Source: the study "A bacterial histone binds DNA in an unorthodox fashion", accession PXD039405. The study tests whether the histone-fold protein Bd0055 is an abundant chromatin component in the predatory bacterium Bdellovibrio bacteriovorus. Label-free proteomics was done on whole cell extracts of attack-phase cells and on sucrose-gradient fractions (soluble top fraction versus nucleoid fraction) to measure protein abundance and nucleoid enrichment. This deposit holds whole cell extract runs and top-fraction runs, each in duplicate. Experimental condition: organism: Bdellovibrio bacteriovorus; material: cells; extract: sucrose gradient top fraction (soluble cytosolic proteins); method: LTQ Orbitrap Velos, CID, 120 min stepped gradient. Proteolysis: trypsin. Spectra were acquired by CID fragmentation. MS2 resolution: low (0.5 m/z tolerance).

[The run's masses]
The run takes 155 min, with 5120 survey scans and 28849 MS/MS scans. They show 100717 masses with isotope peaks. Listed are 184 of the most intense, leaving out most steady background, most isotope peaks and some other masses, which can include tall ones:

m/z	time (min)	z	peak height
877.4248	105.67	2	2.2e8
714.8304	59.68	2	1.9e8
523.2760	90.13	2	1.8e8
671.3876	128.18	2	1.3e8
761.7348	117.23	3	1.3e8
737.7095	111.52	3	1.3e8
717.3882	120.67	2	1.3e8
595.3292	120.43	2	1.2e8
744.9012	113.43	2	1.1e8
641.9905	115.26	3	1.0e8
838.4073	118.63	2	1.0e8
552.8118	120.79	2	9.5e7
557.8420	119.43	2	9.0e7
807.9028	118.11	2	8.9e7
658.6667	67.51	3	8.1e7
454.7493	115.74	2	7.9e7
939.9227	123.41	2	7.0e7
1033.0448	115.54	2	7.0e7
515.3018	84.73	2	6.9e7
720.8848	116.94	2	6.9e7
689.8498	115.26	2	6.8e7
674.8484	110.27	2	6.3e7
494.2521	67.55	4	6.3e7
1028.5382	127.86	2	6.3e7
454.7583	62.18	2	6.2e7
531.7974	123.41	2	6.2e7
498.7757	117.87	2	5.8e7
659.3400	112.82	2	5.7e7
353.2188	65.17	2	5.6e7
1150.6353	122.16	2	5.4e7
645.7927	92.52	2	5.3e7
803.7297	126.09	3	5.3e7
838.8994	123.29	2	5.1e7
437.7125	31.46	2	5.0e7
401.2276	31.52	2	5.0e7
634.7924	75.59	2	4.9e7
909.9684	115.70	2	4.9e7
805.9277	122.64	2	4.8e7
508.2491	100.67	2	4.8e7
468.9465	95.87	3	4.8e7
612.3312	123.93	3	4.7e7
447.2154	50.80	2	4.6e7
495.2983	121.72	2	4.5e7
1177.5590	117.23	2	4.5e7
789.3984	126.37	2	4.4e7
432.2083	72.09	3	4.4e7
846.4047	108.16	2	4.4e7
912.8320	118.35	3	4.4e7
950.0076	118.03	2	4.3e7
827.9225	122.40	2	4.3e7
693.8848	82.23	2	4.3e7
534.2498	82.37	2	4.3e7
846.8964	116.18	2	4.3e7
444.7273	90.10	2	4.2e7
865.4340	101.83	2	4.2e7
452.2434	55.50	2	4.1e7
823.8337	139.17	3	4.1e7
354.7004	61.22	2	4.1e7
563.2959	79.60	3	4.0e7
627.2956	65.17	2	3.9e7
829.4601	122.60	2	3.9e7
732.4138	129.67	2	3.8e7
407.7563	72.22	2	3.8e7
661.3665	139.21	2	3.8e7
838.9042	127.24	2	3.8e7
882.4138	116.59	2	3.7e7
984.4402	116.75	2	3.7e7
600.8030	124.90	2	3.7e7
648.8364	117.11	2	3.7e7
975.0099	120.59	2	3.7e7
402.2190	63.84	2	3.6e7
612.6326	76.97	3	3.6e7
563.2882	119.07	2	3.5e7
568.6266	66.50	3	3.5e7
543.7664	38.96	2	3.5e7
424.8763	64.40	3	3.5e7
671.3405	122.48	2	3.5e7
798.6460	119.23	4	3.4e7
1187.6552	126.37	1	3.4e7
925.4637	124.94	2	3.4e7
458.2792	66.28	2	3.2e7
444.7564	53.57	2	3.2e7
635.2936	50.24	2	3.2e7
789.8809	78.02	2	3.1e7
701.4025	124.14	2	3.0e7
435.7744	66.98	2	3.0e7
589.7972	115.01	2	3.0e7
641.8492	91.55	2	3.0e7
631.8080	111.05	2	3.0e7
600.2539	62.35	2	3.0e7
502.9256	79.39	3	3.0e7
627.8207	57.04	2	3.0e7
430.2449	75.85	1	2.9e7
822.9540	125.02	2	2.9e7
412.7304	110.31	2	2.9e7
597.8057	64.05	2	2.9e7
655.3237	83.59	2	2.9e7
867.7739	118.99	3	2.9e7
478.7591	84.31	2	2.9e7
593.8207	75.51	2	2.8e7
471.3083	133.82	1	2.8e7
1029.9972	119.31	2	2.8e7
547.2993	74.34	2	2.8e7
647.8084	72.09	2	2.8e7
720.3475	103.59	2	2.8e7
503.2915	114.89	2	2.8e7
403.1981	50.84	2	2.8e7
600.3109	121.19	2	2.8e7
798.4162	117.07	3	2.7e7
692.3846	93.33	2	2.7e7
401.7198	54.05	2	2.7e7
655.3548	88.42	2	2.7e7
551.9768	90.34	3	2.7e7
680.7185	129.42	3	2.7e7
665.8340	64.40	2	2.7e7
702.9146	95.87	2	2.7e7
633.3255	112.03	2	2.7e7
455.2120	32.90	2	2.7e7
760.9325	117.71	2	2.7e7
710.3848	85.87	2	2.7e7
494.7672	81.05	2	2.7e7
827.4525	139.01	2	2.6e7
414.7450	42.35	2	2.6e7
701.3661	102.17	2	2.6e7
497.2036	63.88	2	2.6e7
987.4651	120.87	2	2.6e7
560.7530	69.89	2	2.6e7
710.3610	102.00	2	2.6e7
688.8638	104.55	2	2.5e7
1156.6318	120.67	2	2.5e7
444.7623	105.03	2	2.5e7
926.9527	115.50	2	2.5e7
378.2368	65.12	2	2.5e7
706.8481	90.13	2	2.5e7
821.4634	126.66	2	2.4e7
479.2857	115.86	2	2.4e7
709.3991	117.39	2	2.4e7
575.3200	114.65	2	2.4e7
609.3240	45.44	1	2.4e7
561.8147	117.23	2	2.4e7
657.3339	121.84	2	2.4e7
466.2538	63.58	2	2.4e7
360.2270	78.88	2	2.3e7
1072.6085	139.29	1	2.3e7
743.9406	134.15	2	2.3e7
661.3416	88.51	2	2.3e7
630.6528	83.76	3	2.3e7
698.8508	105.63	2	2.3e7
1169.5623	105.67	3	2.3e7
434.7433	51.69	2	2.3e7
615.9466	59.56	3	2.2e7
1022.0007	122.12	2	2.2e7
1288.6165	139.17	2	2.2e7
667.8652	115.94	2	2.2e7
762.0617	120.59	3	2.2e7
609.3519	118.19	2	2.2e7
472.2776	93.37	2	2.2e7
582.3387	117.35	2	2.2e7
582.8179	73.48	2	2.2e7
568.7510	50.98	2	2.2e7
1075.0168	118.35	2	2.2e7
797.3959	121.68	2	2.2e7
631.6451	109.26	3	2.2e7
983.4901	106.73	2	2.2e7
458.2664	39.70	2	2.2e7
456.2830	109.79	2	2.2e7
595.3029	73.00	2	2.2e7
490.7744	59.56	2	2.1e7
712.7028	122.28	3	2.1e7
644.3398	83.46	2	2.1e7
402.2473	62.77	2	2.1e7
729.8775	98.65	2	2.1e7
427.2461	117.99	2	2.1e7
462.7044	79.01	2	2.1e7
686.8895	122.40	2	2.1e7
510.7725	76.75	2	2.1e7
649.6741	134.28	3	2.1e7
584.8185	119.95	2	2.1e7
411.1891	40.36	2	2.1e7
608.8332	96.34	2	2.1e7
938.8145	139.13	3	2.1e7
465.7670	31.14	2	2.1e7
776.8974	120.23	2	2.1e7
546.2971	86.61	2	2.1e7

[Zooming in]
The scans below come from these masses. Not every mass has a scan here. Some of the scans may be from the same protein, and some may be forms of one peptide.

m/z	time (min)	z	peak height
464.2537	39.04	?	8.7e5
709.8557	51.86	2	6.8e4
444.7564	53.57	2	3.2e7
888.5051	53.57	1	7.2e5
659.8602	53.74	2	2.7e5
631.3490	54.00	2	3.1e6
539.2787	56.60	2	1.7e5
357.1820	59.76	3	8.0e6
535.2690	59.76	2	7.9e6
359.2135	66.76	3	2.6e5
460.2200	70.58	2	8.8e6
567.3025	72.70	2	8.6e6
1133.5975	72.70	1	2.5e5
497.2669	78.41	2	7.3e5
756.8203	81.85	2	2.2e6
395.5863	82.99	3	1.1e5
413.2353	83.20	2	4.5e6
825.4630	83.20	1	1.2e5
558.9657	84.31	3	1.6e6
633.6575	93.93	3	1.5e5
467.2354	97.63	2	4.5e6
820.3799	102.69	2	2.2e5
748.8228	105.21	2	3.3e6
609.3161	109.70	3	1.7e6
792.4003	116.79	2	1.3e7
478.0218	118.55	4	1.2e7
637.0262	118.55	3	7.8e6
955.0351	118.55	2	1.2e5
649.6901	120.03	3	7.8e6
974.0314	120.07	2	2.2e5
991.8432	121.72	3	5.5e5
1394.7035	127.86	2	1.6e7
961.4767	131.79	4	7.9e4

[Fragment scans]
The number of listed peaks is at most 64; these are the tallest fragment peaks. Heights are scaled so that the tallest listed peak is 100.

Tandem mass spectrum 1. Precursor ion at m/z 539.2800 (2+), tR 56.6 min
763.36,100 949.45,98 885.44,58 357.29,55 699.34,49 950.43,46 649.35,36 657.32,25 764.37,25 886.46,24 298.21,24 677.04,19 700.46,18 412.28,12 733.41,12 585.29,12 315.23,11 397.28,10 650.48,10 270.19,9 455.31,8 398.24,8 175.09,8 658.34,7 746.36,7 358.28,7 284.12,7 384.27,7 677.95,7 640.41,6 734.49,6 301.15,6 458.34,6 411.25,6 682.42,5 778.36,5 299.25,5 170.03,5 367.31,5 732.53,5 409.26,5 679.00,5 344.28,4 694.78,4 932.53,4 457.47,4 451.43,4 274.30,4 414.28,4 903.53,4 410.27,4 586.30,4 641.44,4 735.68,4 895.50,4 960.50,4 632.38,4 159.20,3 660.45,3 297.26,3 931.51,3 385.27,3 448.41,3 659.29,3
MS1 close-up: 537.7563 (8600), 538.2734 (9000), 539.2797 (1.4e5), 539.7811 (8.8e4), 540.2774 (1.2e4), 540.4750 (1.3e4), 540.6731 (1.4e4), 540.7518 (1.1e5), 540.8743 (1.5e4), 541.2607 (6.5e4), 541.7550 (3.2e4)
Interpretation: KWNIDM[Oxidation]VR
Match confidence: very high, 99%
Other contenders: none in contention
Peaks accounted for: [(175.09, "y1+ +R"), (274.30, "y2+ +V"), (649.35, "y5+ +IDM[Oxidation]"), (763.36, "y6+ +N"), (949.45, "y7+ +W"), (315.23, "b2+ +KW"), (657.32, "b5+ +NID"), (903.53, "b7+ +M[Oxidation]V"), (632.38, "y5-NH3+"), (746.36, "y6-NH3+"), (931.51, "y7-H2O+"), (297.26, "b2-H2O+"), (298.21, "b2-NH3+"), (411.25, "b3-H2O+"), (412.28, "b3-NH3+"), (885.44, "b7-H2O+"), (159.20, "W immonium"), (650.48, "y5+ 13C"), (658.34, "b5+ 13C"), (764.37, "y6+ 13C"), (886.46, "b7-H2O+ 13C"), (950.43, "y7+ 13C")]

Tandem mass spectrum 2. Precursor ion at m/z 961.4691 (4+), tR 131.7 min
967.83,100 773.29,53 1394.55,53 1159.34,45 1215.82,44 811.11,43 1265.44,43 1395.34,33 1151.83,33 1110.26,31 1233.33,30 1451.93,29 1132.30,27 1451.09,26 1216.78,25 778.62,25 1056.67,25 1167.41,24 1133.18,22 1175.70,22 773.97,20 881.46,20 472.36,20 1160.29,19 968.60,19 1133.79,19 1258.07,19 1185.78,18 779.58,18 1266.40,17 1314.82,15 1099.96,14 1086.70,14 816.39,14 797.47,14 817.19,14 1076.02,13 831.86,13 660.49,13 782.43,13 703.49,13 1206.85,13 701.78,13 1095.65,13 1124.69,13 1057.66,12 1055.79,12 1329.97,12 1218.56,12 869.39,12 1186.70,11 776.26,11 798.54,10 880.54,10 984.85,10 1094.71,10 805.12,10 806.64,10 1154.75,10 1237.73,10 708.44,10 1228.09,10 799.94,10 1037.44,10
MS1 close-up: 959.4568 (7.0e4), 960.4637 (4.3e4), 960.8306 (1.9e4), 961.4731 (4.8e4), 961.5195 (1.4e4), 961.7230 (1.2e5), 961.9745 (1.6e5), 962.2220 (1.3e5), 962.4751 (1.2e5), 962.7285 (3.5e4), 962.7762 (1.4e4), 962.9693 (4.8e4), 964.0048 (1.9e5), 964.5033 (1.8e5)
Interpretation: GHVDLTDMK[Carboxymethyl]AYINQGESGENVLVEEIPADLVETAK
Match confidence: very low, 35%
Other contenders: something unlisted (moderate, 65%)
Peaks accounted for: [(660.49, "y6+"), (472.36, "y9++ +PAD"), (1056.67, "y10+ +I"), (1185.78, "y11+ +E"), (1314.82, "y12+ +E"), (869.39, "b8+"), (1159.34, "b21++"), (773.29, "b21+++"), (1215.82, "b22++ +L"), (811.11, "b22+++"), (1265.44, "b23++ +V"), (1329.97, "b24++ +E"), (1451.09, "b26++ +EI"), (967.83, "b26+++"), (1233.33, "b34+++"), (1037.44, "b9-H2O+"), (1099.96, "y21++ or b30+++"), (1394.55, "b25++ or y26++"), (1057.66, "y10+ 13C"), (1186.70, "y11+ 13C")]

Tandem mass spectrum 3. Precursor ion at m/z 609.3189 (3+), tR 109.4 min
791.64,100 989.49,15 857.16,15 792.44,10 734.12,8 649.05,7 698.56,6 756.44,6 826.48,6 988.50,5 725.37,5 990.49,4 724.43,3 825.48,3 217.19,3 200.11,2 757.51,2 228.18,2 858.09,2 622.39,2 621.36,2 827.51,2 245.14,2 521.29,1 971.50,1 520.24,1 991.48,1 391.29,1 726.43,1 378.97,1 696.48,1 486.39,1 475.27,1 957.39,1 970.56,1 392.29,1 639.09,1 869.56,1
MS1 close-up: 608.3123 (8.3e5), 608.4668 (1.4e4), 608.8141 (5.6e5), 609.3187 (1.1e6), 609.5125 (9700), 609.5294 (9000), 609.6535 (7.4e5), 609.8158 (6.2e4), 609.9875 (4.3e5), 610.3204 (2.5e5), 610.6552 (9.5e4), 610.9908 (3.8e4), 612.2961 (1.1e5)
Interpretation: LMDAVTYYLPSPAEKK
Match confidence: very high, 99%
Other contenders: none in contention
Peaks accounted for: [(756.44, "y7+"), (649.05, "y11++"), (698.56, "y12++ +V"), (734.12, "y13++ +A"), (791.64, "y14++ +D"), (857.16, "y15++ +M"), (217.19, "a2+"), (757.51, "y7+ 13C")]

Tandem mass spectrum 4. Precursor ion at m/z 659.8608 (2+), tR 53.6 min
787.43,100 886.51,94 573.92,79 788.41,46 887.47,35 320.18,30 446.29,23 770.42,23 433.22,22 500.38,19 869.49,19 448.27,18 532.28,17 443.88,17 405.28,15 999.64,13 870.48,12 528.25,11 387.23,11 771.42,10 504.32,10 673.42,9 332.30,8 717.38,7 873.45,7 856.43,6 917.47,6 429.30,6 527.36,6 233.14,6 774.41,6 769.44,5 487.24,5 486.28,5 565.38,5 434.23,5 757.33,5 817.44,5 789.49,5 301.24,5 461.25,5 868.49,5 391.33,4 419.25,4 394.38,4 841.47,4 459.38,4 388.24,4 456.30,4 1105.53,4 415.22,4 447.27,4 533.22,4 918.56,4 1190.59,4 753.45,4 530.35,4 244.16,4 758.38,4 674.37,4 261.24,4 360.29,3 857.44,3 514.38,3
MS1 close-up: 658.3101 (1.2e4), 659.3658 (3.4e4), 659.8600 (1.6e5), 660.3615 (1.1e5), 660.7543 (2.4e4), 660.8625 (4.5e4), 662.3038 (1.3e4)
Interpretation: GDFIVNQVNK[Carbamidomethyl]K
Match confidence: moderate, 70%
Other contenders: something unlisted (very low, 30%)
Peaks accounted for: [(332.30, "y2+ +K[Carbamidomethyl]K"), (446.29, "y3+ +N"), (673.42, "y5+ +QV"), (787.43, "y6+ +N"), (394.38, "y6++"), (886.51, "y7+ +V"), (443.88, "y7++"), (999.64, "y8+ +I"), (500.38, "y8++"), (573.92, "y9++ +F"), (320.18, "b3+ +GDF"), (433.22, "b4+ +I"), (532.28, "b5+ +V"), (774.41, "b7+ +NQ"), (873.45, "b8+ +V"), (429.30, "y3-NH3+"), (527.36, "y4-H2O+"), (528.25, "y4-NH3+"), (769.44, "y6-H2O+"), (770.42, "y6-NH3+"), (868.49, "y7-H2O+"), (869.49, "y7-NH3+"), (415.22, "b4-H2O+"), (514.38, "b5-H2O+"), (757.33, "b7-NH3+"), (856.43, "b8-NH3+"), (405.28, "a4+"), (504.32, "a5+"), (434.23, "b4+ 13C"), (447.27, "y3+ 13C"), (533.22, "b5+ 13C"), (674.37, "y5+ 13C"), (771.42, "y6-NH3+ 13C"), (788.41, "y6+ 13C"), (857.44, "b8-NH3+ 13C"), (870.48, "y7-NH3+ 13C"), (887.47, "y7+ 13C")]

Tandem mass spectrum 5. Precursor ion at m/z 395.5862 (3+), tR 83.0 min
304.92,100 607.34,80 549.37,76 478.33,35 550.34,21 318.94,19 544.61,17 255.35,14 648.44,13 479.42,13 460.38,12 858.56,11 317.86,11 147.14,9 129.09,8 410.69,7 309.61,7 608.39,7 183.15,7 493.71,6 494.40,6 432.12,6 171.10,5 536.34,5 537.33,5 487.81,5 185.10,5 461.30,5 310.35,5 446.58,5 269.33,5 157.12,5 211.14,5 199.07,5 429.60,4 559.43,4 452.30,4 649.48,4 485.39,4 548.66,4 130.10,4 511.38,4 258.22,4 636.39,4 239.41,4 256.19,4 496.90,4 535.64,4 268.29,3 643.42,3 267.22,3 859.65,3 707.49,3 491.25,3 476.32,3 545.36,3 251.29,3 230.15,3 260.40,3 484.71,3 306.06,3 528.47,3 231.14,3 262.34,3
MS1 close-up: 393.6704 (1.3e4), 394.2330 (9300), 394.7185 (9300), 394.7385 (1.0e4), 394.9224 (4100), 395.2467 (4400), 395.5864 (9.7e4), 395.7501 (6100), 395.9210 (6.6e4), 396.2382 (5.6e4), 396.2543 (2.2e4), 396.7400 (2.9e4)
Interpretation: PTKPLVALAFK
Match confidence: very high, 99%
Other contenders: none in contention
Peaks accounted for: [(147.14, "y1+ +K"), (478.33, "y4+ +LAF"), (549.37, "y5+ +A"), (648.44, "y6+ +V"), (858.56, "y8+ +PL"), (544.61, "y10++ +TK"), (199.07, "b2+ +PT"), (269.33, "b5++ +KPL"), (636.39, "b6+ +V"), (318.94, "b6++"), (707.49, "b7+ +A"), (129.09, "y1-H2O+"), (460.38, "y4-H2O+"), (171.10, "a2+"), (479.42, "y4+ 13C"), (550.34, "y5+ 13C"), (649.48, "y6+ 13C"), (859.65, "y8+ 13C")]

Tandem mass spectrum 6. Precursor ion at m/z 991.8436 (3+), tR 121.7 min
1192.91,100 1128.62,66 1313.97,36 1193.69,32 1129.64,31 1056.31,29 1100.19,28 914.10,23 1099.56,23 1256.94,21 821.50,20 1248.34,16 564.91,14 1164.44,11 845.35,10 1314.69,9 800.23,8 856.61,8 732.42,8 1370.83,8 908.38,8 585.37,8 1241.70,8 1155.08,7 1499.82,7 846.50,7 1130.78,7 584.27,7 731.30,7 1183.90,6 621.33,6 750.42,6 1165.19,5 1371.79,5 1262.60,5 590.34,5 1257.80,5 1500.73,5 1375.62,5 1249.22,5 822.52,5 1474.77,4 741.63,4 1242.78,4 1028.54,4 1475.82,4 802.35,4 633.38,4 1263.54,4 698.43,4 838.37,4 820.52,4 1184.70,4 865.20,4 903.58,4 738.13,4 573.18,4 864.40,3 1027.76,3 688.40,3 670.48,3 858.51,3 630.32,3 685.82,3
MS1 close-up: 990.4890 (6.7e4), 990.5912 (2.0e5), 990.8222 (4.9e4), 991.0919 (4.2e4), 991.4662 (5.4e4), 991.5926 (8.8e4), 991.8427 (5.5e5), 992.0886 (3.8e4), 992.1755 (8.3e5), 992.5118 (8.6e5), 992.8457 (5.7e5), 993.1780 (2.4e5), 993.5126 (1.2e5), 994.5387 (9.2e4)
Interpretation: AYINQGESGENVLVEEIPADLVETAK[Carbamidomethyl]K
Match confidence: low, 60%
Other contenders: AYINQGESGENVLVEEIPADLVE[Carbamidomethyl]TAKK (very low, 10%); AYINQGESGENVLVEEIPADLVETAKK[Carbamidomethyl] (very low, 5%); something unlisted (very low, 25%)
Too few site-determining ions to place the modification firmly.
Peaks accounted for (top candidate): [(633.38, "y5+"), (732.42, "y6+ +V"), (1128.62, "y10+"), (564.91, "y10++"), (1241.70, "y11+ +I"), (621.33, "y11++"), (1370.83, "y12+ +E"), (1499.82, "y13+ +E"), (750.42, "y13++"), (800.23, "y14++ +V"), (856.61, "y15++ +L"), (1027.76, "y18++ +ENV"), (1056.31, "y19++ +G"), (1099.56, "y20++ +S"), (1164.44, "y21++ +E"), (1192.91, "y22++ +G"), (1256.94, "y23++ +Q"), (1313.97, "y24++ +N"), (914.10, "y25+++ +I"), (590.34, "b5+"), (1262.60, "b12+"), (1375.62, "b13+ +L"), (688.40, "b13++"), (1474.77, "b14+ +V"), (802.35, "b15++ +E"), (630.32, "b6-NH3+"), (845.35, "b8-H2O+"), (1129.64, "y10+ 13C"), (1242.78, "y11+ 13C"), (1263.54, "b12+ 13C"), (1371.79, "y12+ 13C"), (1475.82, "b14+ 13C"), (1500.73, "y13+ 13C")]

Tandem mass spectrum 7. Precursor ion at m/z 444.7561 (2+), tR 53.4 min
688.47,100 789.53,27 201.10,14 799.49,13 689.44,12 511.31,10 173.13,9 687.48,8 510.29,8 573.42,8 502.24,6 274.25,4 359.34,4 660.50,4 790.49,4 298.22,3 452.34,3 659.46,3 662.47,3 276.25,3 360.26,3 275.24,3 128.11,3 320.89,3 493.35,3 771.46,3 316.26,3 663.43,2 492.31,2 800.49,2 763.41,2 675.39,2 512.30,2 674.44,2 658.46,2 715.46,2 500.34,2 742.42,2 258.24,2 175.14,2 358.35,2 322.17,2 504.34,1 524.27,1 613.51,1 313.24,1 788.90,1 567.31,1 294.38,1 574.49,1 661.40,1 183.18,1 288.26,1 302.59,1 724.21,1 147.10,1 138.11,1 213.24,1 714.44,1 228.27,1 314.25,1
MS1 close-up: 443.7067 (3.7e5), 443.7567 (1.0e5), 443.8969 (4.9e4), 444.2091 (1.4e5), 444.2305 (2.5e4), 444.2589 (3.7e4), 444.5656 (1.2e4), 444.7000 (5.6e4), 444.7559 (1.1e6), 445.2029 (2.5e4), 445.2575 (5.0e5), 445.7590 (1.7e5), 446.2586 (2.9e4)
Interpretation: VTDALIEK
Match confidence: very high, 99%
Other contenders: none in contention
Peaks accounted for: [(276.25, "y2+ +EK"), (573.42, "y5+ +ALI"), (688.47, "y6+ +D"), (789.53, "y7+ +T"), (201.10, "b2+ +VT"), (316.26, "b3+ +D"), (771.46, "y7-H2O+"), (298.22, "b3-H2O+"), (173.13, "a2+"), (359.34, "a4+"), (574.49, "y5+ 13C"), (689.44, "y6+ 13C"), (790.49, "y7+ 13C")]

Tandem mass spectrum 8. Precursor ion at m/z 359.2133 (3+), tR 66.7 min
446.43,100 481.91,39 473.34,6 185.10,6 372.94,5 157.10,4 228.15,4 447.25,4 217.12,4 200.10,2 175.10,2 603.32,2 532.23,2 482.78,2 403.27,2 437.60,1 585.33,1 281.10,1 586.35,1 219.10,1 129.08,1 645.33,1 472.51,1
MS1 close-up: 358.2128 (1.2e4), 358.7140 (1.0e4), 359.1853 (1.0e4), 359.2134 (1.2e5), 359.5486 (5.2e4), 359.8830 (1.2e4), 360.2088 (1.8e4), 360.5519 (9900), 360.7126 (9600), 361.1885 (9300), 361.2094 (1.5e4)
Interpretation: LAFVNKLDR
Match confidence: very high, 99%
Other contenders: none in contention
Peaks accounted for: [(175.10, "y1+ +R"), (372.94, "y6++"), (446.43, "y7++ +F"), (481.91, "y8++ +A"), (185.10, "b2+ +LA")]

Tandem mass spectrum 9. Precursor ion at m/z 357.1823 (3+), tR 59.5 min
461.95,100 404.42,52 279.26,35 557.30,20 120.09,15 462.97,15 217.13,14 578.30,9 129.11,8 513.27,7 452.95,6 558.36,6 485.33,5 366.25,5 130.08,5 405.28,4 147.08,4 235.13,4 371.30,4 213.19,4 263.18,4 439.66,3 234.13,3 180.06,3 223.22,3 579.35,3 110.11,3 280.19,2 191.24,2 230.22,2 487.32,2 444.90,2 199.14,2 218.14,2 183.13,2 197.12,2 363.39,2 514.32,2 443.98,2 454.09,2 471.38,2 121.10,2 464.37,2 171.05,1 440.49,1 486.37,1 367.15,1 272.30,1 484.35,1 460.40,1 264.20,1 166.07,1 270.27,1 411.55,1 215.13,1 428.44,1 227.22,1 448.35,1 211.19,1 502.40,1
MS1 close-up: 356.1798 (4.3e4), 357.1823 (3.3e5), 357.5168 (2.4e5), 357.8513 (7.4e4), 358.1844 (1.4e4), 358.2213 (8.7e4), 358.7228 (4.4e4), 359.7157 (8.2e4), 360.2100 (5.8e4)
Interpretation: FDLHPDPTK
Match confidence: high, 95%
Other contenders: none in contention
Peaks accounted for: [(147.08, "y1+ +K"), (557.30, "y5+"), (279.26, "y5++"), (404.42, "y7++ +LH"), (461.95, "y8++ +D"), (263.18, "b2+ +FD"), (513.27, "b4+ +LH"), (235.13, "a2+"), (110.11, "H immonium"), (120.09, "F immonium"), (514.32, "b4+ 13C"), (558.36, "y5+ 13C")]

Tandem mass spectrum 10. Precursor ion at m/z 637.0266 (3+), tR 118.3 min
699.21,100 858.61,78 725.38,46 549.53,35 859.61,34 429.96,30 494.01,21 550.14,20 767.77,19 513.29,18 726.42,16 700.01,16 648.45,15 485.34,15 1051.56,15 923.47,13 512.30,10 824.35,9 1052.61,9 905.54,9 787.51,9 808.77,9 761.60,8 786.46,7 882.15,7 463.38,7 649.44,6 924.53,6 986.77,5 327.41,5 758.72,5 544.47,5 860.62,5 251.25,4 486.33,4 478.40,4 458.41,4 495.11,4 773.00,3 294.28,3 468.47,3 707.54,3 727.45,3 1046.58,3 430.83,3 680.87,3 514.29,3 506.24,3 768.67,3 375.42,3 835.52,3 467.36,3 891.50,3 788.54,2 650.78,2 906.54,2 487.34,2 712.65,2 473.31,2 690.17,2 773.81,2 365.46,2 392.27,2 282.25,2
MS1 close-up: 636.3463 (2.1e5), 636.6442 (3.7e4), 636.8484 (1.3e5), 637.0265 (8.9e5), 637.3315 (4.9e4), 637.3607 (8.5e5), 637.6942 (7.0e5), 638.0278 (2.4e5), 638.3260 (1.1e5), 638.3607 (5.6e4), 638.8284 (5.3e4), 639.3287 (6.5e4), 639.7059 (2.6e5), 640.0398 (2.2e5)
Compared with scan 5, the neutral mass is about 724.32 Da heavier. Shared peaks include that scan's y4+, y5+, y6+, y8+ and y10++. Moved by the same mass, divided by the ion's charge: scan 5's b2+ to 923.47 (b8+ here), b6++ to 680.87 (b12++ here).
Interpretation: FDLHPDPTKPLVALAFK
Match confidence: very high, 99%
Other contenders: none in contention
Peaks accounted for: [(294.28, "y2+ +FK"), (478.40, "y4+ +LA"), (549.53, "y5+ +A"), (648.45, "y6+ +V"), (761.60, "y7+ +L"), (858.61, "y8+ +P"), (429.96, "y8++"), (986.77, "y9+ +K"), (494.01, "y9++"), (544.47, "y10++ +T"), (699.21, "y13++ +PDP"), (767.77, "y14++ +H"), (512.30, "y14+++"), (824.35, "y15++ +L"), (513.29, "b4+"), (725.38, "b6+ +PD"), (923.47, "b8+ +PT"), (1051.56, "b9+ +K"), (680.87, "b12++ +PLV"), (773.00, "b14++ +AL"), (808.77, "b15++ +A"), (905.54, "b8-H2O+"), (485.34, "a4+ or y9-NH3++"), (514.29, "b4+ 13C"), (649.44, "y6+ 13C"), (726.42, "b6+ 13C"), (859.61, "y8+ 13C"), (906.54, "b8-H2O+ 13C"), (924.53, "b8+ 13C"), (1052.61, "b9+ 13C")]

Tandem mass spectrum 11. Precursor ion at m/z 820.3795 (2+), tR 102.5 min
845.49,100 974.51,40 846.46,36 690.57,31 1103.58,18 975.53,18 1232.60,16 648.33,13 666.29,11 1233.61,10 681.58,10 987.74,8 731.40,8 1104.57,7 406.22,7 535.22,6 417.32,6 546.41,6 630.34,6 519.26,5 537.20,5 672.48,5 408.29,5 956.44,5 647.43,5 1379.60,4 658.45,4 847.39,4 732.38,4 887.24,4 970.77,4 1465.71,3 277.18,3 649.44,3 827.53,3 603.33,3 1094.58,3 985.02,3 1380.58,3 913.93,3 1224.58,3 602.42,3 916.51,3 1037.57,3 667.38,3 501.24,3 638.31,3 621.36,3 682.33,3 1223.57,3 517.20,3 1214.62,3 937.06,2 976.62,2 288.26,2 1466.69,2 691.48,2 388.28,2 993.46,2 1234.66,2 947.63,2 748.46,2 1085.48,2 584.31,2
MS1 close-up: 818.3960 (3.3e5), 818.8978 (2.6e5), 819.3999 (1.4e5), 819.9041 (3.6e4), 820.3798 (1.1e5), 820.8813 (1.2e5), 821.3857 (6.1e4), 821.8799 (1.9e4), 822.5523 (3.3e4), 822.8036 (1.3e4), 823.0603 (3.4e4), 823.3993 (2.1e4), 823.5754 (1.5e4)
Interpretation: FLM[Oxidation]EEEPTTEEIR
Match confidence: very high, 99%
Other contenders: none in contention
Peaks accounted for: [(288.26, "y2+ +IR"), (417.32, "y3+ +E"), (546.41, "y4+ +E"), (647.43, "y5+ +T"), (748.46, "y6+ +T"), (845.49, "y7+ +P"), (974.51, "y8+ +E"), (1103.58, "y9+ +E"), (1232.60, "y10+ +E"), (1379.60, "y11+ +M[Oxidation]"), (690.57, "y11++"), (408.29, "b3+ +FLM[Oxidation]"), (537.20, "b4+ +E"), (666.29, "b5+ +E"), (993.46, "b8+ +EPT"), (1094.58, "b9+ +T"), (1223.57, "b10+ +E"), (1465.71, "b12+ +EI"), (630.34, "y5-NH3+"), (731.40, "y6-NH3+"), (827.53, "y7-H2O+"), (956.44, "y8-H2O+"), (1085.48, "y9-H2O+"), (1214.62, "y10-H2O+"), (681.58, "y11-H2O++"), (519.26, "b4-H2O+"), (648.33, "b5-H2O+"), (638.31, "a5+"), (649.44, "b5-H2O+ 13C"), (667.38, "b5+ 13C"), (732.38, "y6-NH3+ 13C"), (846.46, "y7+ 13C"), (975.53, "y8+ 13C"), (1104.57, "y9+ 13C"), (1233.61, "y10+ 13C"), (1380.58, "y11+ 13C"), (1466.69, "b12+ 13C")]

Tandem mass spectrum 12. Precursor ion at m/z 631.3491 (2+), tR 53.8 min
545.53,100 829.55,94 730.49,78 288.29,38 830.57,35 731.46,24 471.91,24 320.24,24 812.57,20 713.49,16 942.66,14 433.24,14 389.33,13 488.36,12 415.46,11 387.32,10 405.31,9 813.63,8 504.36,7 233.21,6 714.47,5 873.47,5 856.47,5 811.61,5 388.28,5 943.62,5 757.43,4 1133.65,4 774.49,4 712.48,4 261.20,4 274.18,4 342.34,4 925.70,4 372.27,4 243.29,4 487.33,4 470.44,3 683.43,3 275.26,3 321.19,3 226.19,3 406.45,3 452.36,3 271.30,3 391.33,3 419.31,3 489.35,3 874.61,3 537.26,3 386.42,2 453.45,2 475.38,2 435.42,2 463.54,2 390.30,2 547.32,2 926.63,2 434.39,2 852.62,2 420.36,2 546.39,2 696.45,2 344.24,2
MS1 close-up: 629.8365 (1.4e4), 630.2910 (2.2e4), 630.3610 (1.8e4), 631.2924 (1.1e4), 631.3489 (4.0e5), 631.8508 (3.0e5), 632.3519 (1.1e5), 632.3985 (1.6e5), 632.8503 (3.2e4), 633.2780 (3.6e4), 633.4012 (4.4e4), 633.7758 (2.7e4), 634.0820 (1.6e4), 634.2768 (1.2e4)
Interpretation: GDFIVNQVNKK
Match confidence: very high, 99%
Other contenders: none in contention
Peaks accounted for: [(275.26, "y2+ +KK"), (389.33, "y3+ +N"), (488.36, "y4+ +V"), (730.49, "y6+ +NQ"), (829.55, "y7+ +V"), (415.46, "y7++"), (942.66, "y8+ +I"), (471.91, "y8++"), (545.53, "y9++ +F"), (320.24, "b3+ +GDF"), (433.24, "b4+ +I"), (774.49, "b7+ +VNQ"), (873.47, "b8+ +V"), (372.27, "y3-NH3+"), (470.44, "y4-H2O+"), (712.48, "y6-H2O+"), (713.49, "y6-NH3+"), (812.57, "y7-NH3+"), (925.70, "y8-NH3+"), (757.43, "b7-NH3+"), (856.47, "b8-NH3+"), (405.31, "a4+"), (504.36, "a5+"), (390.30, "y3+ 13C"), (434.39, "b4+ 13C"), (489.35, "y4+ 13C"), (714.47, "y6-NH3+ 13C"), (731.46, "y6+ 13C"), (813.63, "y7-NH3+ 13C"), (830.57, "y7+ 13C"), (874.61, "b8+ 13C"), (926.63, "y8-NH3+ 13C"), (943.62, "y8+ 13C")]

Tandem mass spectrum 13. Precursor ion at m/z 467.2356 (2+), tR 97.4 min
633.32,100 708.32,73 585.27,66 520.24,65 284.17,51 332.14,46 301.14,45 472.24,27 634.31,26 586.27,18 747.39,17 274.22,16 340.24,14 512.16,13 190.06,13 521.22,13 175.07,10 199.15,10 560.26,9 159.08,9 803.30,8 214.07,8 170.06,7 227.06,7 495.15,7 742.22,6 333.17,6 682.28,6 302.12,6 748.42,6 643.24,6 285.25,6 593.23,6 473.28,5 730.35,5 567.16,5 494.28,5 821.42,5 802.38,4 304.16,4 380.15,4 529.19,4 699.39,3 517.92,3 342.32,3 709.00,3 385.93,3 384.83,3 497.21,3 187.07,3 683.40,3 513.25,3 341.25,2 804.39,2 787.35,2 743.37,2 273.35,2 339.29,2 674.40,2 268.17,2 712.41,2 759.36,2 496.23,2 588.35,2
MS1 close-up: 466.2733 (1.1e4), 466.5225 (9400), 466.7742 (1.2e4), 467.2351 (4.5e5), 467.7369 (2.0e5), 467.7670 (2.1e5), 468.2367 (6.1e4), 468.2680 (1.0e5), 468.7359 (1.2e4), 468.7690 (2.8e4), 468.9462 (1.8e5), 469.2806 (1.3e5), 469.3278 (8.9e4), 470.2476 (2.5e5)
Compared with scan 1, the neutral mass is about 144.09 Da lighter. The peaks in common include that scan's y1+ and y2+. Moved by the same mass: scan 1's b7+ to 759.36 (b6+ here).
Interpretation: WNIDMVR
Match confidence: very high, 99%
Other contenders: none in contention
Peaks accounted for: [(175.07, "y1+ +R"), (274.22, "y2+ +V"), (520.24, "y4+ +DM"), (633.32, "y5+ +I"), (747.39, "y6+ +N"), (301.14, "b2+ +WN"), (529.19, "b4+ +ID"), (759.36, "b6+ +MV"), (730.35, "y6-NH3+"), (284.17, "b2-NH3+"), (512.16, "b4-NH3+"), (643.24, "b5-NH3+"), (742.22, "b6-NH3+"), (513.25, "b4-NH3+ 13C"), (521.22, "y4+ 13C"), (634.31, "y5+ 13C"), (743.37, "b6-NH3+ 13C"), (748.42, "y6+ 13C")]

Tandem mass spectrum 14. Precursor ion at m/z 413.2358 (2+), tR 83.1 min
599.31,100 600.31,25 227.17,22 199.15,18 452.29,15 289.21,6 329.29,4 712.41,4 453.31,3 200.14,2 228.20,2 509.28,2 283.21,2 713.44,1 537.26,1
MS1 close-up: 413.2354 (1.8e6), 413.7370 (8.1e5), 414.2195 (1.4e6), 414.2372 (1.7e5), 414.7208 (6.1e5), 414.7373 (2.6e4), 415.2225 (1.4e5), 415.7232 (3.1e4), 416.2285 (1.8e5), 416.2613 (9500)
Interpretation: ILFYGGR
Match confidence: very high, 99%
Other contenders: none in contention
Peaks accounted for: [(289.21, "y3+ +GGR"), (452.29, "y4+ +Y"), (599.31, "y5+ +F"), (712.41, "y6+ +L"), (227.17, "b2+ +IL"), (537.26, "b4+ +FY"), (199.15, "a2+"), (453.31, "y4+ 13C"), (600.31, "y5+ 13C"), (713.44, "y6+ 13C")]

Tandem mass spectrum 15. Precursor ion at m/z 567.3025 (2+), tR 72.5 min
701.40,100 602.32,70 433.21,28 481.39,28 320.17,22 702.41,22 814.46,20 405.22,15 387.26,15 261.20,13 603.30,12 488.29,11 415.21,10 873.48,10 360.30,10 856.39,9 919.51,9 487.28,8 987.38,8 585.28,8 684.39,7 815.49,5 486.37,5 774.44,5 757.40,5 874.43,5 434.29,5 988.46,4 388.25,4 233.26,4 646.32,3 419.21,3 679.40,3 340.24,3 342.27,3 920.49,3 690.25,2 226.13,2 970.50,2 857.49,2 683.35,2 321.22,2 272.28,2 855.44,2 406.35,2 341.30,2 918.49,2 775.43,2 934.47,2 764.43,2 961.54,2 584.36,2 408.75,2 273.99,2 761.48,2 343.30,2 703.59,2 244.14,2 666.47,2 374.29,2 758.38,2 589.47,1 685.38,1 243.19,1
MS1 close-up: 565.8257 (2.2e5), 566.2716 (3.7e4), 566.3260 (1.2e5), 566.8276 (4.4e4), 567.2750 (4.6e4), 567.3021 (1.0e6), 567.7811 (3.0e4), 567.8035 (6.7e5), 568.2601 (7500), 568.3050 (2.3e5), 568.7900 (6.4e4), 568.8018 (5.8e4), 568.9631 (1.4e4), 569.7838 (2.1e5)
Compared with scan 12, this peptide measures about 128.09 Da lighter. Recurring here: scan 12's b3+, b4+, b7+ and b8+. Shifted by that mass: scan 12's y3+ to 261.20 (y2+ here), y4+ to 360.30 (y3+ here), y6+ to 602.32 (y5+ here), y7+ to 701.40 (y6+ here), y8+ to 814.46 (y7+ here).
Interpretation: GDFIVNQVNK
Match confidence: very high, 99%
Other contenders: none in contention
Peaks accounted for: [(261.20, "y2+ +NK"), (360.30, "y3+ +V"), (488.29, "y4+ +Q"), (602.32, "y5+ +N"), (701.40, "y6+ +V"), (814.46, "y7+ +I"), (481.39, "y8++ +F"), (320.17, "b3+ +GDF"), (433.21, "b4+ +I"), (646.32, "b6+ +VN"), (774.44, "b7+ +Q"), (873.48, "b8+ +V"), (987.38, "b9+ +N"), (342.27, "y3-H2O+"), (585.28, "y5-NH3+"), (683.35, "y6-H2O+"), (684.39, "y6-NH3+"), (415.21, "b4-H2O+"), (757.40, "b7-NH3+"), (856.39, "b8-NH3+"), (970.50, "b9-NH3+"), (405.22, "a4+"), (434.29, "b4+ 13C"), (603.30, "y5+ 13C"), (685.38, "y6-NH3+ 13C"), (702.41, "y6+ 13C"), (758.38, "b7-NH3+ 13C"), (775.43, "b7+ 13C"), (815.49, "y7+ 13C"), (857.49, "b8-NH3+ 13C"), (874.43, "b8+ 13C"), (988.46, "b9+ 13C")]

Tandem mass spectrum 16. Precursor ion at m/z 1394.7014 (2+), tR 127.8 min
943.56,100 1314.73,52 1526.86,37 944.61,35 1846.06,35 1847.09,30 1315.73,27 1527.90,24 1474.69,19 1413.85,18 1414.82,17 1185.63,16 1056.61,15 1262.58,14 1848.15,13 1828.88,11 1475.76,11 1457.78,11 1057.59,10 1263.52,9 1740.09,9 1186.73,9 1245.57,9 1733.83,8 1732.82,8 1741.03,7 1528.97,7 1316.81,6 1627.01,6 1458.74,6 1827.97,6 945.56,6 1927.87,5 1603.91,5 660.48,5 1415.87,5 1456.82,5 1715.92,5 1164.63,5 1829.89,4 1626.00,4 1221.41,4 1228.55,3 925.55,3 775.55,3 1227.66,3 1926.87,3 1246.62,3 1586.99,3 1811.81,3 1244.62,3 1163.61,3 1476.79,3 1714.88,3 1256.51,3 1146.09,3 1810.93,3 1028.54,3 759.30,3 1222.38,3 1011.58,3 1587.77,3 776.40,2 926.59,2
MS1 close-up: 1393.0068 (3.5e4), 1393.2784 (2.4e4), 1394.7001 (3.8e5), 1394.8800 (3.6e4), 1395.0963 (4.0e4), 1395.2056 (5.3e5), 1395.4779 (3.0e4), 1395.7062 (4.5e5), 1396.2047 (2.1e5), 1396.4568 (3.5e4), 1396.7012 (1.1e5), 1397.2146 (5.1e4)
Interpretation: AYINQGESGENVLVEEIPADLVETAK
Match confidence: high, 90%
Other contenders: none in contention
Peaks accounted for: [(660.48, "y6+"), (775.55, "y7+ +D"), (943.56, "y9+ +PA"), (1056.61, "y10+ +I"), (1185.63, "y11+ +E"), (1314.73, "y12+ +E"), (1413.85, "y13+ +V"), (1526.86, "y14+ +L"), (1626.00, "y15+ +V"), (1740.09, "y16+ +N"), (776.40, "b7+"), (1163.61, "b11+"), (1262.58, "b12+ +V"), (1474.69, "b14+ +LV"), (1603.91, "b15+ +E"), (1732.82, "b16+ +E"), (1846.06, "b17+ +I"), (925.55, "y9-H2O+"), (759.30, "b7-NH3+"), (1244.62, "b12-H2O+"), (1245.57, "b12-NH3+"), (1456.82, "b14-H2O+"), (1457.78, "b14-NH3+"), (1714.88, "b16-H2O+"), (1715.92, "b16-NH3+"), (1827.97, "b17-H2O+"), (1828.88, "b17-NH3+"), (944.61, "y9+ 13C"), (1057.59, "y10+ 13C"), (1186.73, "y11+ 13C"), (1246.62, "b12-NH3+ 13C"), (1263.52, "b12+ 13C"), (1315.73, "y12+ 13C"), (1414.82, "y13+ 13C"), (1458.74, "b14-NH3+ 13C"), (1475.76, "b14+ 13C"), (1527.90, "y14+ 13C"), (1733.83, "b16+ 13C"), (1741.03, "y16+ 13C"), (1829.89, "b17-NH3+ 13C"), (1847.09, "b17+ 13C")]

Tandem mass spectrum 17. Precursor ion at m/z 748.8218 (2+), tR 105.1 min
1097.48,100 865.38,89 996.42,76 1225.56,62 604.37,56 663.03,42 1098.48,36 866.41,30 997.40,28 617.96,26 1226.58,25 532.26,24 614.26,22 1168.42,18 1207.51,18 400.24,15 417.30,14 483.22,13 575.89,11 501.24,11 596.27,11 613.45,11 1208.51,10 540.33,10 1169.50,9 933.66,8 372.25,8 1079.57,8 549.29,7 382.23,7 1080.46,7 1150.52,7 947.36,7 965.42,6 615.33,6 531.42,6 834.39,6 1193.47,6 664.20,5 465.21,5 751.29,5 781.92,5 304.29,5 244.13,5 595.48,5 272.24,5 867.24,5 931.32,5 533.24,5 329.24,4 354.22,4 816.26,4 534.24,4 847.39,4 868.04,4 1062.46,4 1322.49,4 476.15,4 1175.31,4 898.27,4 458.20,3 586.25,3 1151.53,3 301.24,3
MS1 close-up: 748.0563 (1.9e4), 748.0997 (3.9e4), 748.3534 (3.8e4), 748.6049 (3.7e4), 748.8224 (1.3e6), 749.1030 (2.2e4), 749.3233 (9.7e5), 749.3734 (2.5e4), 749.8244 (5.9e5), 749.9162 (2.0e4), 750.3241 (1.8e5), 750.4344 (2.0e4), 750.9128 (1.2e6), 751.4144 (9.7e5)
Interpretation: DGVGATMDSMDLER
Match confidence: very high, 99%
Other contenders: none in contention
Peaks accounted for: [(304.29, "y2+ +ER"), (417.30, "y3+ +L"), (532.26, "y4+ +D"), (865.38, "y7+ +DSM"), (996.42, "y8+ +M"), (1097.48, "y9+ +T"), (549.29, "y9++"), (1168.42, "y10+ +A"), (1225.56, "y11+ +G"), (613.45, "y11++"), (663.03, "y12++ +V"), (272.24, "b3+ +DGV"), (329.24, "b4+ +G"), (400.24, "b5+ +A"), (501.24, "b6+ +T"), (834.39, "b9+ +MDS"), (965.42, "b10+ +M"), (1193.47, "b12+ +DL"), (1322.49, "b13+ +E"), (847.39, "y7-H2O+"), (1079.57, "y9-H2O+"), (540.33, "y9-H2O++"), (1150.52, "y10-H2O+"), (575.89, "y10-H2O++"), (1207.51, "y11-H2O+"), (382.23, "b5-H2O+"), (483.22, "b6-H2O+"), (614.26, "b7-H2O+"), (816.26, "b9-H2O+"), (947.36, "b10-H2O+"), (1062.46, "b11-H2O+"), (244.13, "a3+"), (301.24, "a4+"), (372.25, "a5+"), (604.37, "y11-H2O++ or a7+"), (533.24, "y4+ 13C"), (615.33, "b7-H2O+ 13C"), (866.41, "y7+ 13C"), (997.40, "y8+ 13C"), (1098.48, "y9+ 13C"), (1169.50, "y10+ 13C"), (1226.58, "y11+ 13C")]

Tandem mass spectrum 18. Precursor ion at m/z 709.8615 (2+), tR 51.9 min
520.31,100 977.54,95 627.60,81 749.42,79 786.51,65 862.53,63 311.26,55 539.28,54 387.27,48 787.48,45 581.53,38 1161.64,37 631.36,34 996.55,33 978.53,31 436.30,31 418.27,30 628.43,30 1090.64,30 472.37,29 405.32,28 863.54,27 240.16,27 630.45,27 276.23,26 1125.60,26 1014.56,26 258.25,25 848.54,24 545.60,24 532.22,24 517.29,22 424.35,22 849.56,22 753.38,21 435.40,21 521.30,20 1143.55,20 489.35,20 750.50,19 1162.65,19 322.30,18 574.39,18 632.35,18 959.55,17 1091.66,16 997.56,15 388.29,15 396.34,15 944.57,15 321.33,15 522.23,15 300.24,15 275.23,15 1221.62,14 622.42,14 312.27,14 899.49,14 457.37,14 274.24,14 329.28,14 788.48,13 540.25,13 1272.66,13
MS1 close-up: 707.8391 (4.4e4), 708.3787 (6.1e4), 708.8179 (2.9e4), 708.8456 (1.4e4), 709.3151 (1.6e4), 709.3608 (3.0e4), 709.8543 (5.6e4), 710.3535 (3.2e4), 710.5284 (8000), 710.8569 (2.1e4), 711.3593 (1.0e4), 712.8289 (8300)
Interpretation: EQALDITKN[Deamidated]EEK
Match confidence: moderate, 80%
Other contenders: EQALDLTKN[Deamidated]EEK (very low, 10%)
Leucine and isoleucine cannot be told apart here.
Peaks accounted for (top candidate): [(276.23, "y2+ +EK"), (405.32, "y3+ +E"), (520.31, "y4+ +N[Deamidated]"), (749.42, "y6+ +TK"), (862.53, "y7+ +I"), (977.54, "y8+ +D"), (489.35, "y8++"), (1090.64, "y9+ +L"), (1161.64, "y10+ +A"), (581.53, "y10++"), (329.28, "b3+ +EQA"), (899.49, "b8+"), (1014.56, "b9+ +N[Deamidated]"), (1143.55, "b10+ +E"), (1272.66, "b11+ +E"), (387.27, "y3-H2O+"), (631.36, "y5-NH3+"), (959.55, "y8-H2O+"), (240.16, "b2-H2O+"), (311.26, "b3-H2O+"), (424.35, "b4-H2O+"), (539.28, "b5-H2O+"), (753.38, "b7-H2O+"), (996.55, "b9-H2O+"), (1125.60, "b10-H2O+"), (258.25, "b2+ or y2-H2O+"), (388.29, "y3-H2O+ 13C"), (521.30, "y4+ 13C"), (632.35, "y5-NH3+ 13C"), (750.50, "y6+ 13C"), (863.54, "y7+ 13C"), (978.53, "y8+ 13C"), (1091.66, "y9+ 13C"), (1162.65, "y10+ 13C")]

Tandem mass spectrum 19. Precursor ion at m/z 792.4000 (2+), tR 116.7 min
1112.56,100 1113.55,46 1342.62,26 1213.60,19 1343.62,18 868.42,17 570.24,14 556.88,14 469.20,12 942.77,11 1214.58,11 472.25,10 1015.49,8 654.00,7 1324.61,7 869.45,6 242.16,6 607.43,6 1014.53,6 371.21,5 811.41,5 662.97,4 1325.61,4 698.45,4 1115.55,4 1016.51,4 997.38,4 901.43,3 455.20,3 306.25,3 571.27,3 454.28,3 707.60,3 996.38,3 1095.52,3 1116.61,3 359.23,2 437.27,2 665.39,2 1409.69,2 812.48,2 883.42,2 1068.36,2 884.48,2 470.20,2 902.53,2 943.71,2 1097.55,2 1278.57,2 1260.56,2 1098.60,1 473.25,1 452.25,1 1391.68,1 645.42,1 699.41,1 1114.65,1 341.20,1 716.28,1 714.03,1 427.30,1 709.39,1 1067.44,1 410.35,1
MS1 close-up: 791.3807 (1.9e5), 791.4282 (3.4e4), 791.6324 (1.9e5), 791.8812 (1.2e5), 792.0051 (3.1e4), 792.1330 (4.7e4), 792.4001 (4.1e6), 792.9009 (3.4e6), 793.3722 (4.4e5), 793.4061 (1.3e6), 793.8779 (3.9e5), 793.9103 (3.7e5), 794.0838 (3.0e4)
Interpretation: LQETPFGQLTYMR
Match confidence: very high, 99%
Other contenders: none in contention
Peaks accounted for: [(306.25, "y2+ +MR"), (469.20, "y3+ +Y"), (570.24, "y4+ +T"), (811.41, "y6+ +QL"), (868.42, "y7+ +G"), (1015.49, "y8+ +F"), (1112.56, "y9+ +P"), (556.88, "y9++"), (1213.60, "y10+ +T"), (607.43, "y10++"), (1342.62, "y11+ +E"), (242.16, "b2+ +LQ"), (371.21, "b3+ +E"), (472.25, "b4+ +T"), (901.43, "b8+"), (1014.53, "b9+ +L"), (1115.55, "b10+ +T"), (1409.69, "b12+ +YM"), (665.39, "y5-H2O+"), (1095.52, "y9-NH3+"), (1324.61, "y11-H2O+"), (454.28, "b4-H2O+"), (455.20, "b4-NH3+"), (698.45, "b6-H2O+"), (883.42, "b8-H2O+"), (996.38, "b9-H2O+"), (1097.55, "b10-H2O+"), (1391.68, "b12-H2O+"), (470.20, "y3+ 13C"), (473.25, "b4+ 13C"), (571.27, "y4+ 13C"), (812.48, "y6+ 13C"), (869.45, "y7+ 13C"), (902.53, "b8+ 13C"), (1016.51, "y8+ 13C"), (1113.55, "y9+ 13C"), (1116.61, "b10+ 13C"), (1214.58, "y10+ 13C"), (1343.62, "y11+ 13C")]

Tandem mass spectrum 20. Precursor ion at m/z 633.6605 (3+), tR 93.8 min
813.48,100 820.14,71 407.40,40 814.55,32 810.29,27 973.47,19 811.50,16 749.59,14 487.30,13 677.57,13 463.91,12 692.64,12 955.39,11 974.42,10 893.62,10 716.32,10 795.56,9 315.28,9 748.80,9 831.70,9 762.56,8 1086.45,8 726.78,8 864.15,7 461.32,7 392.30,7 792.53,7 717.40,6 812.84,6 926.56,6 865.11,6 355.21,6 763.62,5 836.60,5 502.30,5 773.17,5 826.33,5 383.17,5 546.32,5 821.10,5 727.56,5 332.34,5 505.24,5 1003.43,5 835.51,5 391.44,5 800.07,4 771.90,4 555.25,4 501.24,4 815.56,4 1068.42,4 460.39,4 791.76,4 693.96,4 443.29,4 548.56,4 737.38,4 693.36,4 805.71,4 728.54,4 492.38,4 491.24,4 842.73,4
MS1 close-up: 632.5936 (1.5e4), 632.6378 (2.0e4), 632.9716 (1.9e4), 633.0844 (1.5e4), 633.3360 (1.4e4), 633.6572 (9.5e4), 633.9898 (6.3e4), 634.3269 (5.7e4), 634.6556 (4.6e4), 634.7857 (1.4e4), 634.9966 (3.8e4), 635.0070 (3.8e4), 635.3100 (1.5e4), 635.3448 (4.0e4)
Interpretation: LM[Oxidation]DAVTYYLPSPAEK[Carbamidomethyl]K
Match confidence: moderate, 65%
Other contenders: LM[Oxidation]DAVTYYLPSPAEKK[Carbamidomethyl] (very low, 5%); something unlisted (very low, 30%)
Too few site-determining ions to place the modification firmly.
Peaks accounted for (top candidate): [(332.34, "y2+ +K[Carbamidomethyl]K"), (461.32, "y3+ +E"), (716.32, "y6+ +SPA"), (813.48, "y7+ +P"), (407.40, "y7++"), (926.56, "y8+ +L"), (463.91, "y8++"), (677.57, "y11++ +TYY"), (762.56, "y13++ +AV"), (820.14, "y14++ +D"), (893.62, "y15++ +M[Oxidation]"), (546.32, "b5+"), (810.29, "b7+ +TY"), (973.47, "b8+ +Y"), (487.30, "b8++"), (1086.45, "b9+ +L"), (443.29, "y3-H2O+"), (795.56, "y7-H2O+"), (955.39, "b8-H2O+"), (315.28, "y5++ or y2-NH3+"), (814.55, "y7+ 13C"), (974.42, "b8+ 13C")]

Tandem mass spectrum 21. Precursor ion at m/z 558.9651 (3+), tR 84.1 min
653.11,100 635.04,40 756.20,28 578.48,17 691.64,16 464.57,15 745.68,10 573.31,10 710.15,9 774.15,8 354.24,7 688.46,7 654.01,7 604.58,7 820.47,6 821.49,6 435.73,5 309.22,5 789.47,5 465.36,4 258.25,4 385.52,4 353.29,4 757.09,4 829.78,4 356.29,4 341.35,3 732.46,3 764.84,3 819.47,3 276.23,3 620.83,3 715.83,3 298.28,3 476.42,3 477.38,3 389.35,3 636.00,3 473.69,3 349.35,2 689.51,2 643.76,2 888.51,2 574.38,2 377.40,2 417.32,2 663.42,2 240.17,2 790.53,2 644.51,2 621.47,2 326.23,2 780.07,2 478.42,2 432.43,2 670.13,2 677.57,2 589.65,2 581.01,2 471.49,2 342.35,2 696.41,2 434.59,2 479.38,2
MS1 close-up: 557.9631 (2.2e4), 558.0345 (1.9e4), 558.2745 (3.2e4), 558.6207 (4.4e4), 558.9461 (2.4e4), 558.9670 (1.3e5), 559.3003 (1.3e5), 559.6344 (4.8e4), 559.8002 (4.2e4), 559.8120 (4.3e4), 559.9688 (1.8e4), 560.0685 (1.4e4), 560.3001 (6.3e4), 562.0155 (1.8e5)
Against scan 7, this peptide measures about 786.38 Da heavier. Shared peaks include that scan's y2+, y5+, y6+ and y7+.
Interpretation: QGANPYRVTDALIEK
Match confidence: very high, 99%
Other contenders: none in contention
Peaks accounted for: [(276.23, "y2+ +EK"), (389.35, "y3+ +I"), (573.31, "y5+ +AL"), (688.46, "y6+ +D"), (789.47, "y7+ +T"), (888.51, "y8+ +V"), (653.11, "y11++ +PYR"), (710.15, "y12++ +N"), (745.68, "y13++ +A"), (240.17, "b3-NH3+"), (578.48, "b11-H2O++"), (635.04, "b12-H2O++"), (691.64, "b13-H2O++"), (756.20, "b14-H2O++"), (574.38, "y5+ 13C"), (689.51, "y6+ 13C"), (790.53, "y7+ 13C")]

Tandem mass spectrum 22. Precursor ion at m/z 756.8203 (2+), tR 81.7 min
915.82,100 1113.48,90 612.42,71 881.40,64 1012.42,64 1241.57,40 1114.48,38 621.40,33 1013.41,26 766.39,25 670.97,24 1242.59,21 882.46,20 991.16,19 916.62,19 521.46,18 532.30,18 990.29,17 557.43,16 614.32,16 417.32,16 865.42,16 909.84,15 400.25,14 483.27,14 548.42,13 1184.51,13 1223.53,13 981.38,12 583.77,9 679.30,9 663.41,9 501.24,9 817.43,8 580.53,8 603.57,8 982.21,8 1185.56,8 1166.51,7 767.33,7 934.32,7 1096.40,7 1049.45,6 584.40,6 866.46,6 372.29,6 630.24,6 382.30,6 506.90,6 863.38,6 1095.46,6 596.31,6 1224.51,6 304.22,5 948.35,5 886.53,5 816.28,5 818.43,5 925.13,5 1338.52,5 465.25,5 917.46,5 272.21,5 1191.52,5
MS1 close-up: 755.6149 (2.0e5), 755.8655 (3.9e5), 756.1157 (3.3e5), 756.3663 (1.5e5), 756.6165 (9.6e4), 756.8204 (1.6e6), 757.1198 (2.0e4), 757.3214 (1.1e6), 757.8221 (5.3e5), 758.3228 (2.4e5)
Relative to scan 17, the neutral mass is about 16.00 Da heavier. The peaks in common include that scan's b3+, b5+, b6+, y2+, y3+ and y4+. Moved by the same mass: that scan's b10+ to 981.38, b13+ to 1338.52, y7+ to 881.40, y8+ to 1012.42, y9+ to 1113.48.
Interpretation: DGVGATMDSM[Oxidation]DLER
Match confidence: very high, 99%
Other contenders: none in contention
Peaks accounted for: [(304.22, "y2+ +ER"), (417.32, "y3+ +L"), (532.30, "y4+ +D"), (679.30, "y5+ +M[Oxidation]"), (766.39, "y6+ +S"), (881.40, "y7+ +D"), (1012.42, "y8+ +M"), (506.90, "y8++"), (1113.48, "y9+ +T"), (557.43, "y9++"), (1184.51, "y10+ +A"), (1241.57, "y11+ +G"), (621.40, "y11++"), (670.97, "y12++ +V"), (272.21, "b3+ +DGV"), (400.25, "b5+ +GA"), (501.24, "b6+ +T"), (981.38, "b10+"), (1096.40, "b11+ +D"), (1338.52, "b13+ +LE"), (863.38, "y7-H2O+"), (1095.46, "y9-H2O+"), (548.42, "y9-H2O++"), (1166.51, "y10-H2O+"), (583.77, "y10-H2O++"), (1223.53, "y11-H2O+"), (612.42, "y11-H2O++"), (382.30, "b5-H2O+"), (483.27, "b6-H2O+"), (614.32, "b7-H2O+"), (816.28, "b9-H2O+"), (1191.52, "b12-H2O+"), (372.29, "a5+"), (767.33, "y6+ 13C"), (882.46, "y7+ 13C"), (982.21, "b10+ 13C"), (1013.41, "y8+ 13C"), (1114.48, "y9+ 13C"), (1185.56, "y10+ 13C"), (1242.59, "y11+ 13C")]

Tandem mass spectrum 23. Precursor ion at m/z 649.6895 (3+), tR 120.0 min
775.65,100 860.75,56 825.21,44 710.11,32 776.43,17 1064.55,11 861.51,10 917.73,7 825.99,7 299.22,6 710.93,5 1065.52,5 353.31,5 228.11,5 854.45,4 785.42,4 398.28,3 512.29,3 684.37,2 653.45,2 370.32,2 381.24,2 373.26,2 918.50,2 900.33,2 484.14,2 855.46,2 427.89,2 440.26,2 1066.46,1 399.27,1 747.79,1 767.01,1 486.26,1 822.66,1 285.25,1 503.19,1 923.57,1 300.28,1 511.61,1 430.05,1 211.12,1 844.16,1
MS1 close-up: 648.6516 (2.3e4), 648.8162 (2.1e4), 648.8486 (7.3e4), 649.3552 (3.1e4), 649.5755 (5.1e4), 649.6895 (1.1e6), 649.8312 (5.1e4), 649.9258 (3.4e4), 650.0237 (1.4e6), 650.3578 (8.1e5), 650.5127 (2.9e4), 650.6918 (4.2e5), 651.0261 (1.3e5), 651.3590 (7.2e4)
Interpretation: LNAVMIQIPIGLEDQHR
Match confidence: very high, 99%
Other contenders: none in contention
Peaks accounted for: [(684.37, "y5+"), (854.45, "y7+ +GL"), (1064.55, "y9+ +PI"), (653.45, "y11++ +QI"), (710.11, "y12++ +I"), (775.65, "y13++ +M"), (825.21, "y14++ +V"), (860.75, "y15++ +A"), (917.73, "y16++ +N"), (228.11, "b2+ +LN"), (299.22, "b3+ +A"), (398.28, "b4+ +V"), (381.24, "b4-NH3+"), (512.29, "b5-NH3+"), (370.32, "a4+"), (855.46, "y7+ 13C"), (1065.52, "y9+ 13C")]

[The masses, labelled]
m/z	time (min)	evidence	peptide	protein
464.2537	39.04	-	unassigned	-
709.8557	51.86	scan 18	EQALDITKN[Deamidated]EEK (I or L uncertain)	fusA2
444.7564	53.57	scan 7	VTDALIEK	fusA2
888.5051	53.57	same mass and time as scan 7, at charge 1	VTDALIEK	fusA2
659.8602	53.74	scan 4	GDFIVNQVNK[Carbamidomethyl]K (uncertain)	fusA2, if the peptide is right
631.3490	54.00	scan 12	GDFIVNQVNKK	fusA2
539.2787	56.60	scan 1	KWNIDM[Oxidation]VR	fusA2
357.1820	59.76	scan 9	FDLHPDPTK	fusA2
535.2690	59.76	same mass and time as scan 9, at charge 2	FDLHPDPTK	fusA2
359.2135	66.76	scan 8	LAFVNKLDR	fusA2
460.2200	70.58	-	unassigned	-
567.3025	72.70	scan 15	GDFIVNQVNK	fusA2
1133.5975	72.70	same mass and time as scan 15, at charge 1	GDFIVNQVNK	fusA2
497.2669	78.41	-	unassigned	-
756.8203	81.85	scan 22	DGVGATMDSM[Oxidation]DLER	fusA2
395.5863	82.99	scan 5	PTKPLVALAFK	fusA2
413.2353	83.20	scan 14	ILFYGGR	fusA2
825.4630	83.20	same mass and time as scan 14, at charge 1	ILFYGGR	fusA2
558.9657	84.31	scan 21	QGANPYRVTDALIEK	fusA2
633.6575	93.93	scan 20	LM[Oxidation]DAVTYYLPSPAEK[Carbamidomethyl]K (uncertain)	fusA2, if the peptide is right
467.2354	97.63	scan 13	WNIDMVR	fusA2
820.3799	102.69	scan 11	FLM[Oxidation]EEEPTTEEIR	fusA2
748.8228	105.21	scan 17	DGVGATMDSMDLER	fusA2
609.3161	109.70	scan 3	LMDAVTYYLPSPAEKK	fusA2
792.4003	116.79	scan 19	LQETPFGQLTYMR	fusA2
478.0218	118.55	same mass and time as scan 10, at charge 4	FDLHPDPTKPLVALAFK	fusA2
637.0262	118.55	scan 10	FDLHPDPTKPLVALAFK	fusA2
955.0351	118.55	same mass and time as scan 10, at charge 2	FDLHPDPTKPLVALAFK	fusA2
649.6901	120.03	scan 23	LNAVMIQIPIGLEDQHR	fusA2
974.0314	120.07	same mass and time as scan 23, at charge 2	LNAVMIQIPIGLEDQHR	fusA2
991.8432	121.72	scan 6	AYINQGESGENVLVEEIPADLVETAK[Carbamidomethyl]K (uncertain)	fusA2, if the peptide is right
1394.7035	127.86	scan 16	AYINQGESGENVLVEEIPADLVETAK	fusA2
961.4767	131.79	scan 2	GHVDLTDMK[Carboxymethyl]AYINQGESGENVLVEEIPADLVETAK (only a guess)	fusA2, if the peptide is right

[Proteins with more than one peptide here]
- Scans 1, 3, 5, 7, 8, 9, 10, 11, 12, 13, 14, 15, 16, 17, 18, 19, 21, 22 and 23: 18 peptides of Elongation factor G 2 (fusA2, Q6MP77). These scans cover residues 4-11, 30-36, 47-60, 134-157, 160-176, 186-211, 232-244, 273-330 and 339-349 of its 702 residues. Scans 2, 4, 6 and 20 may belong here too.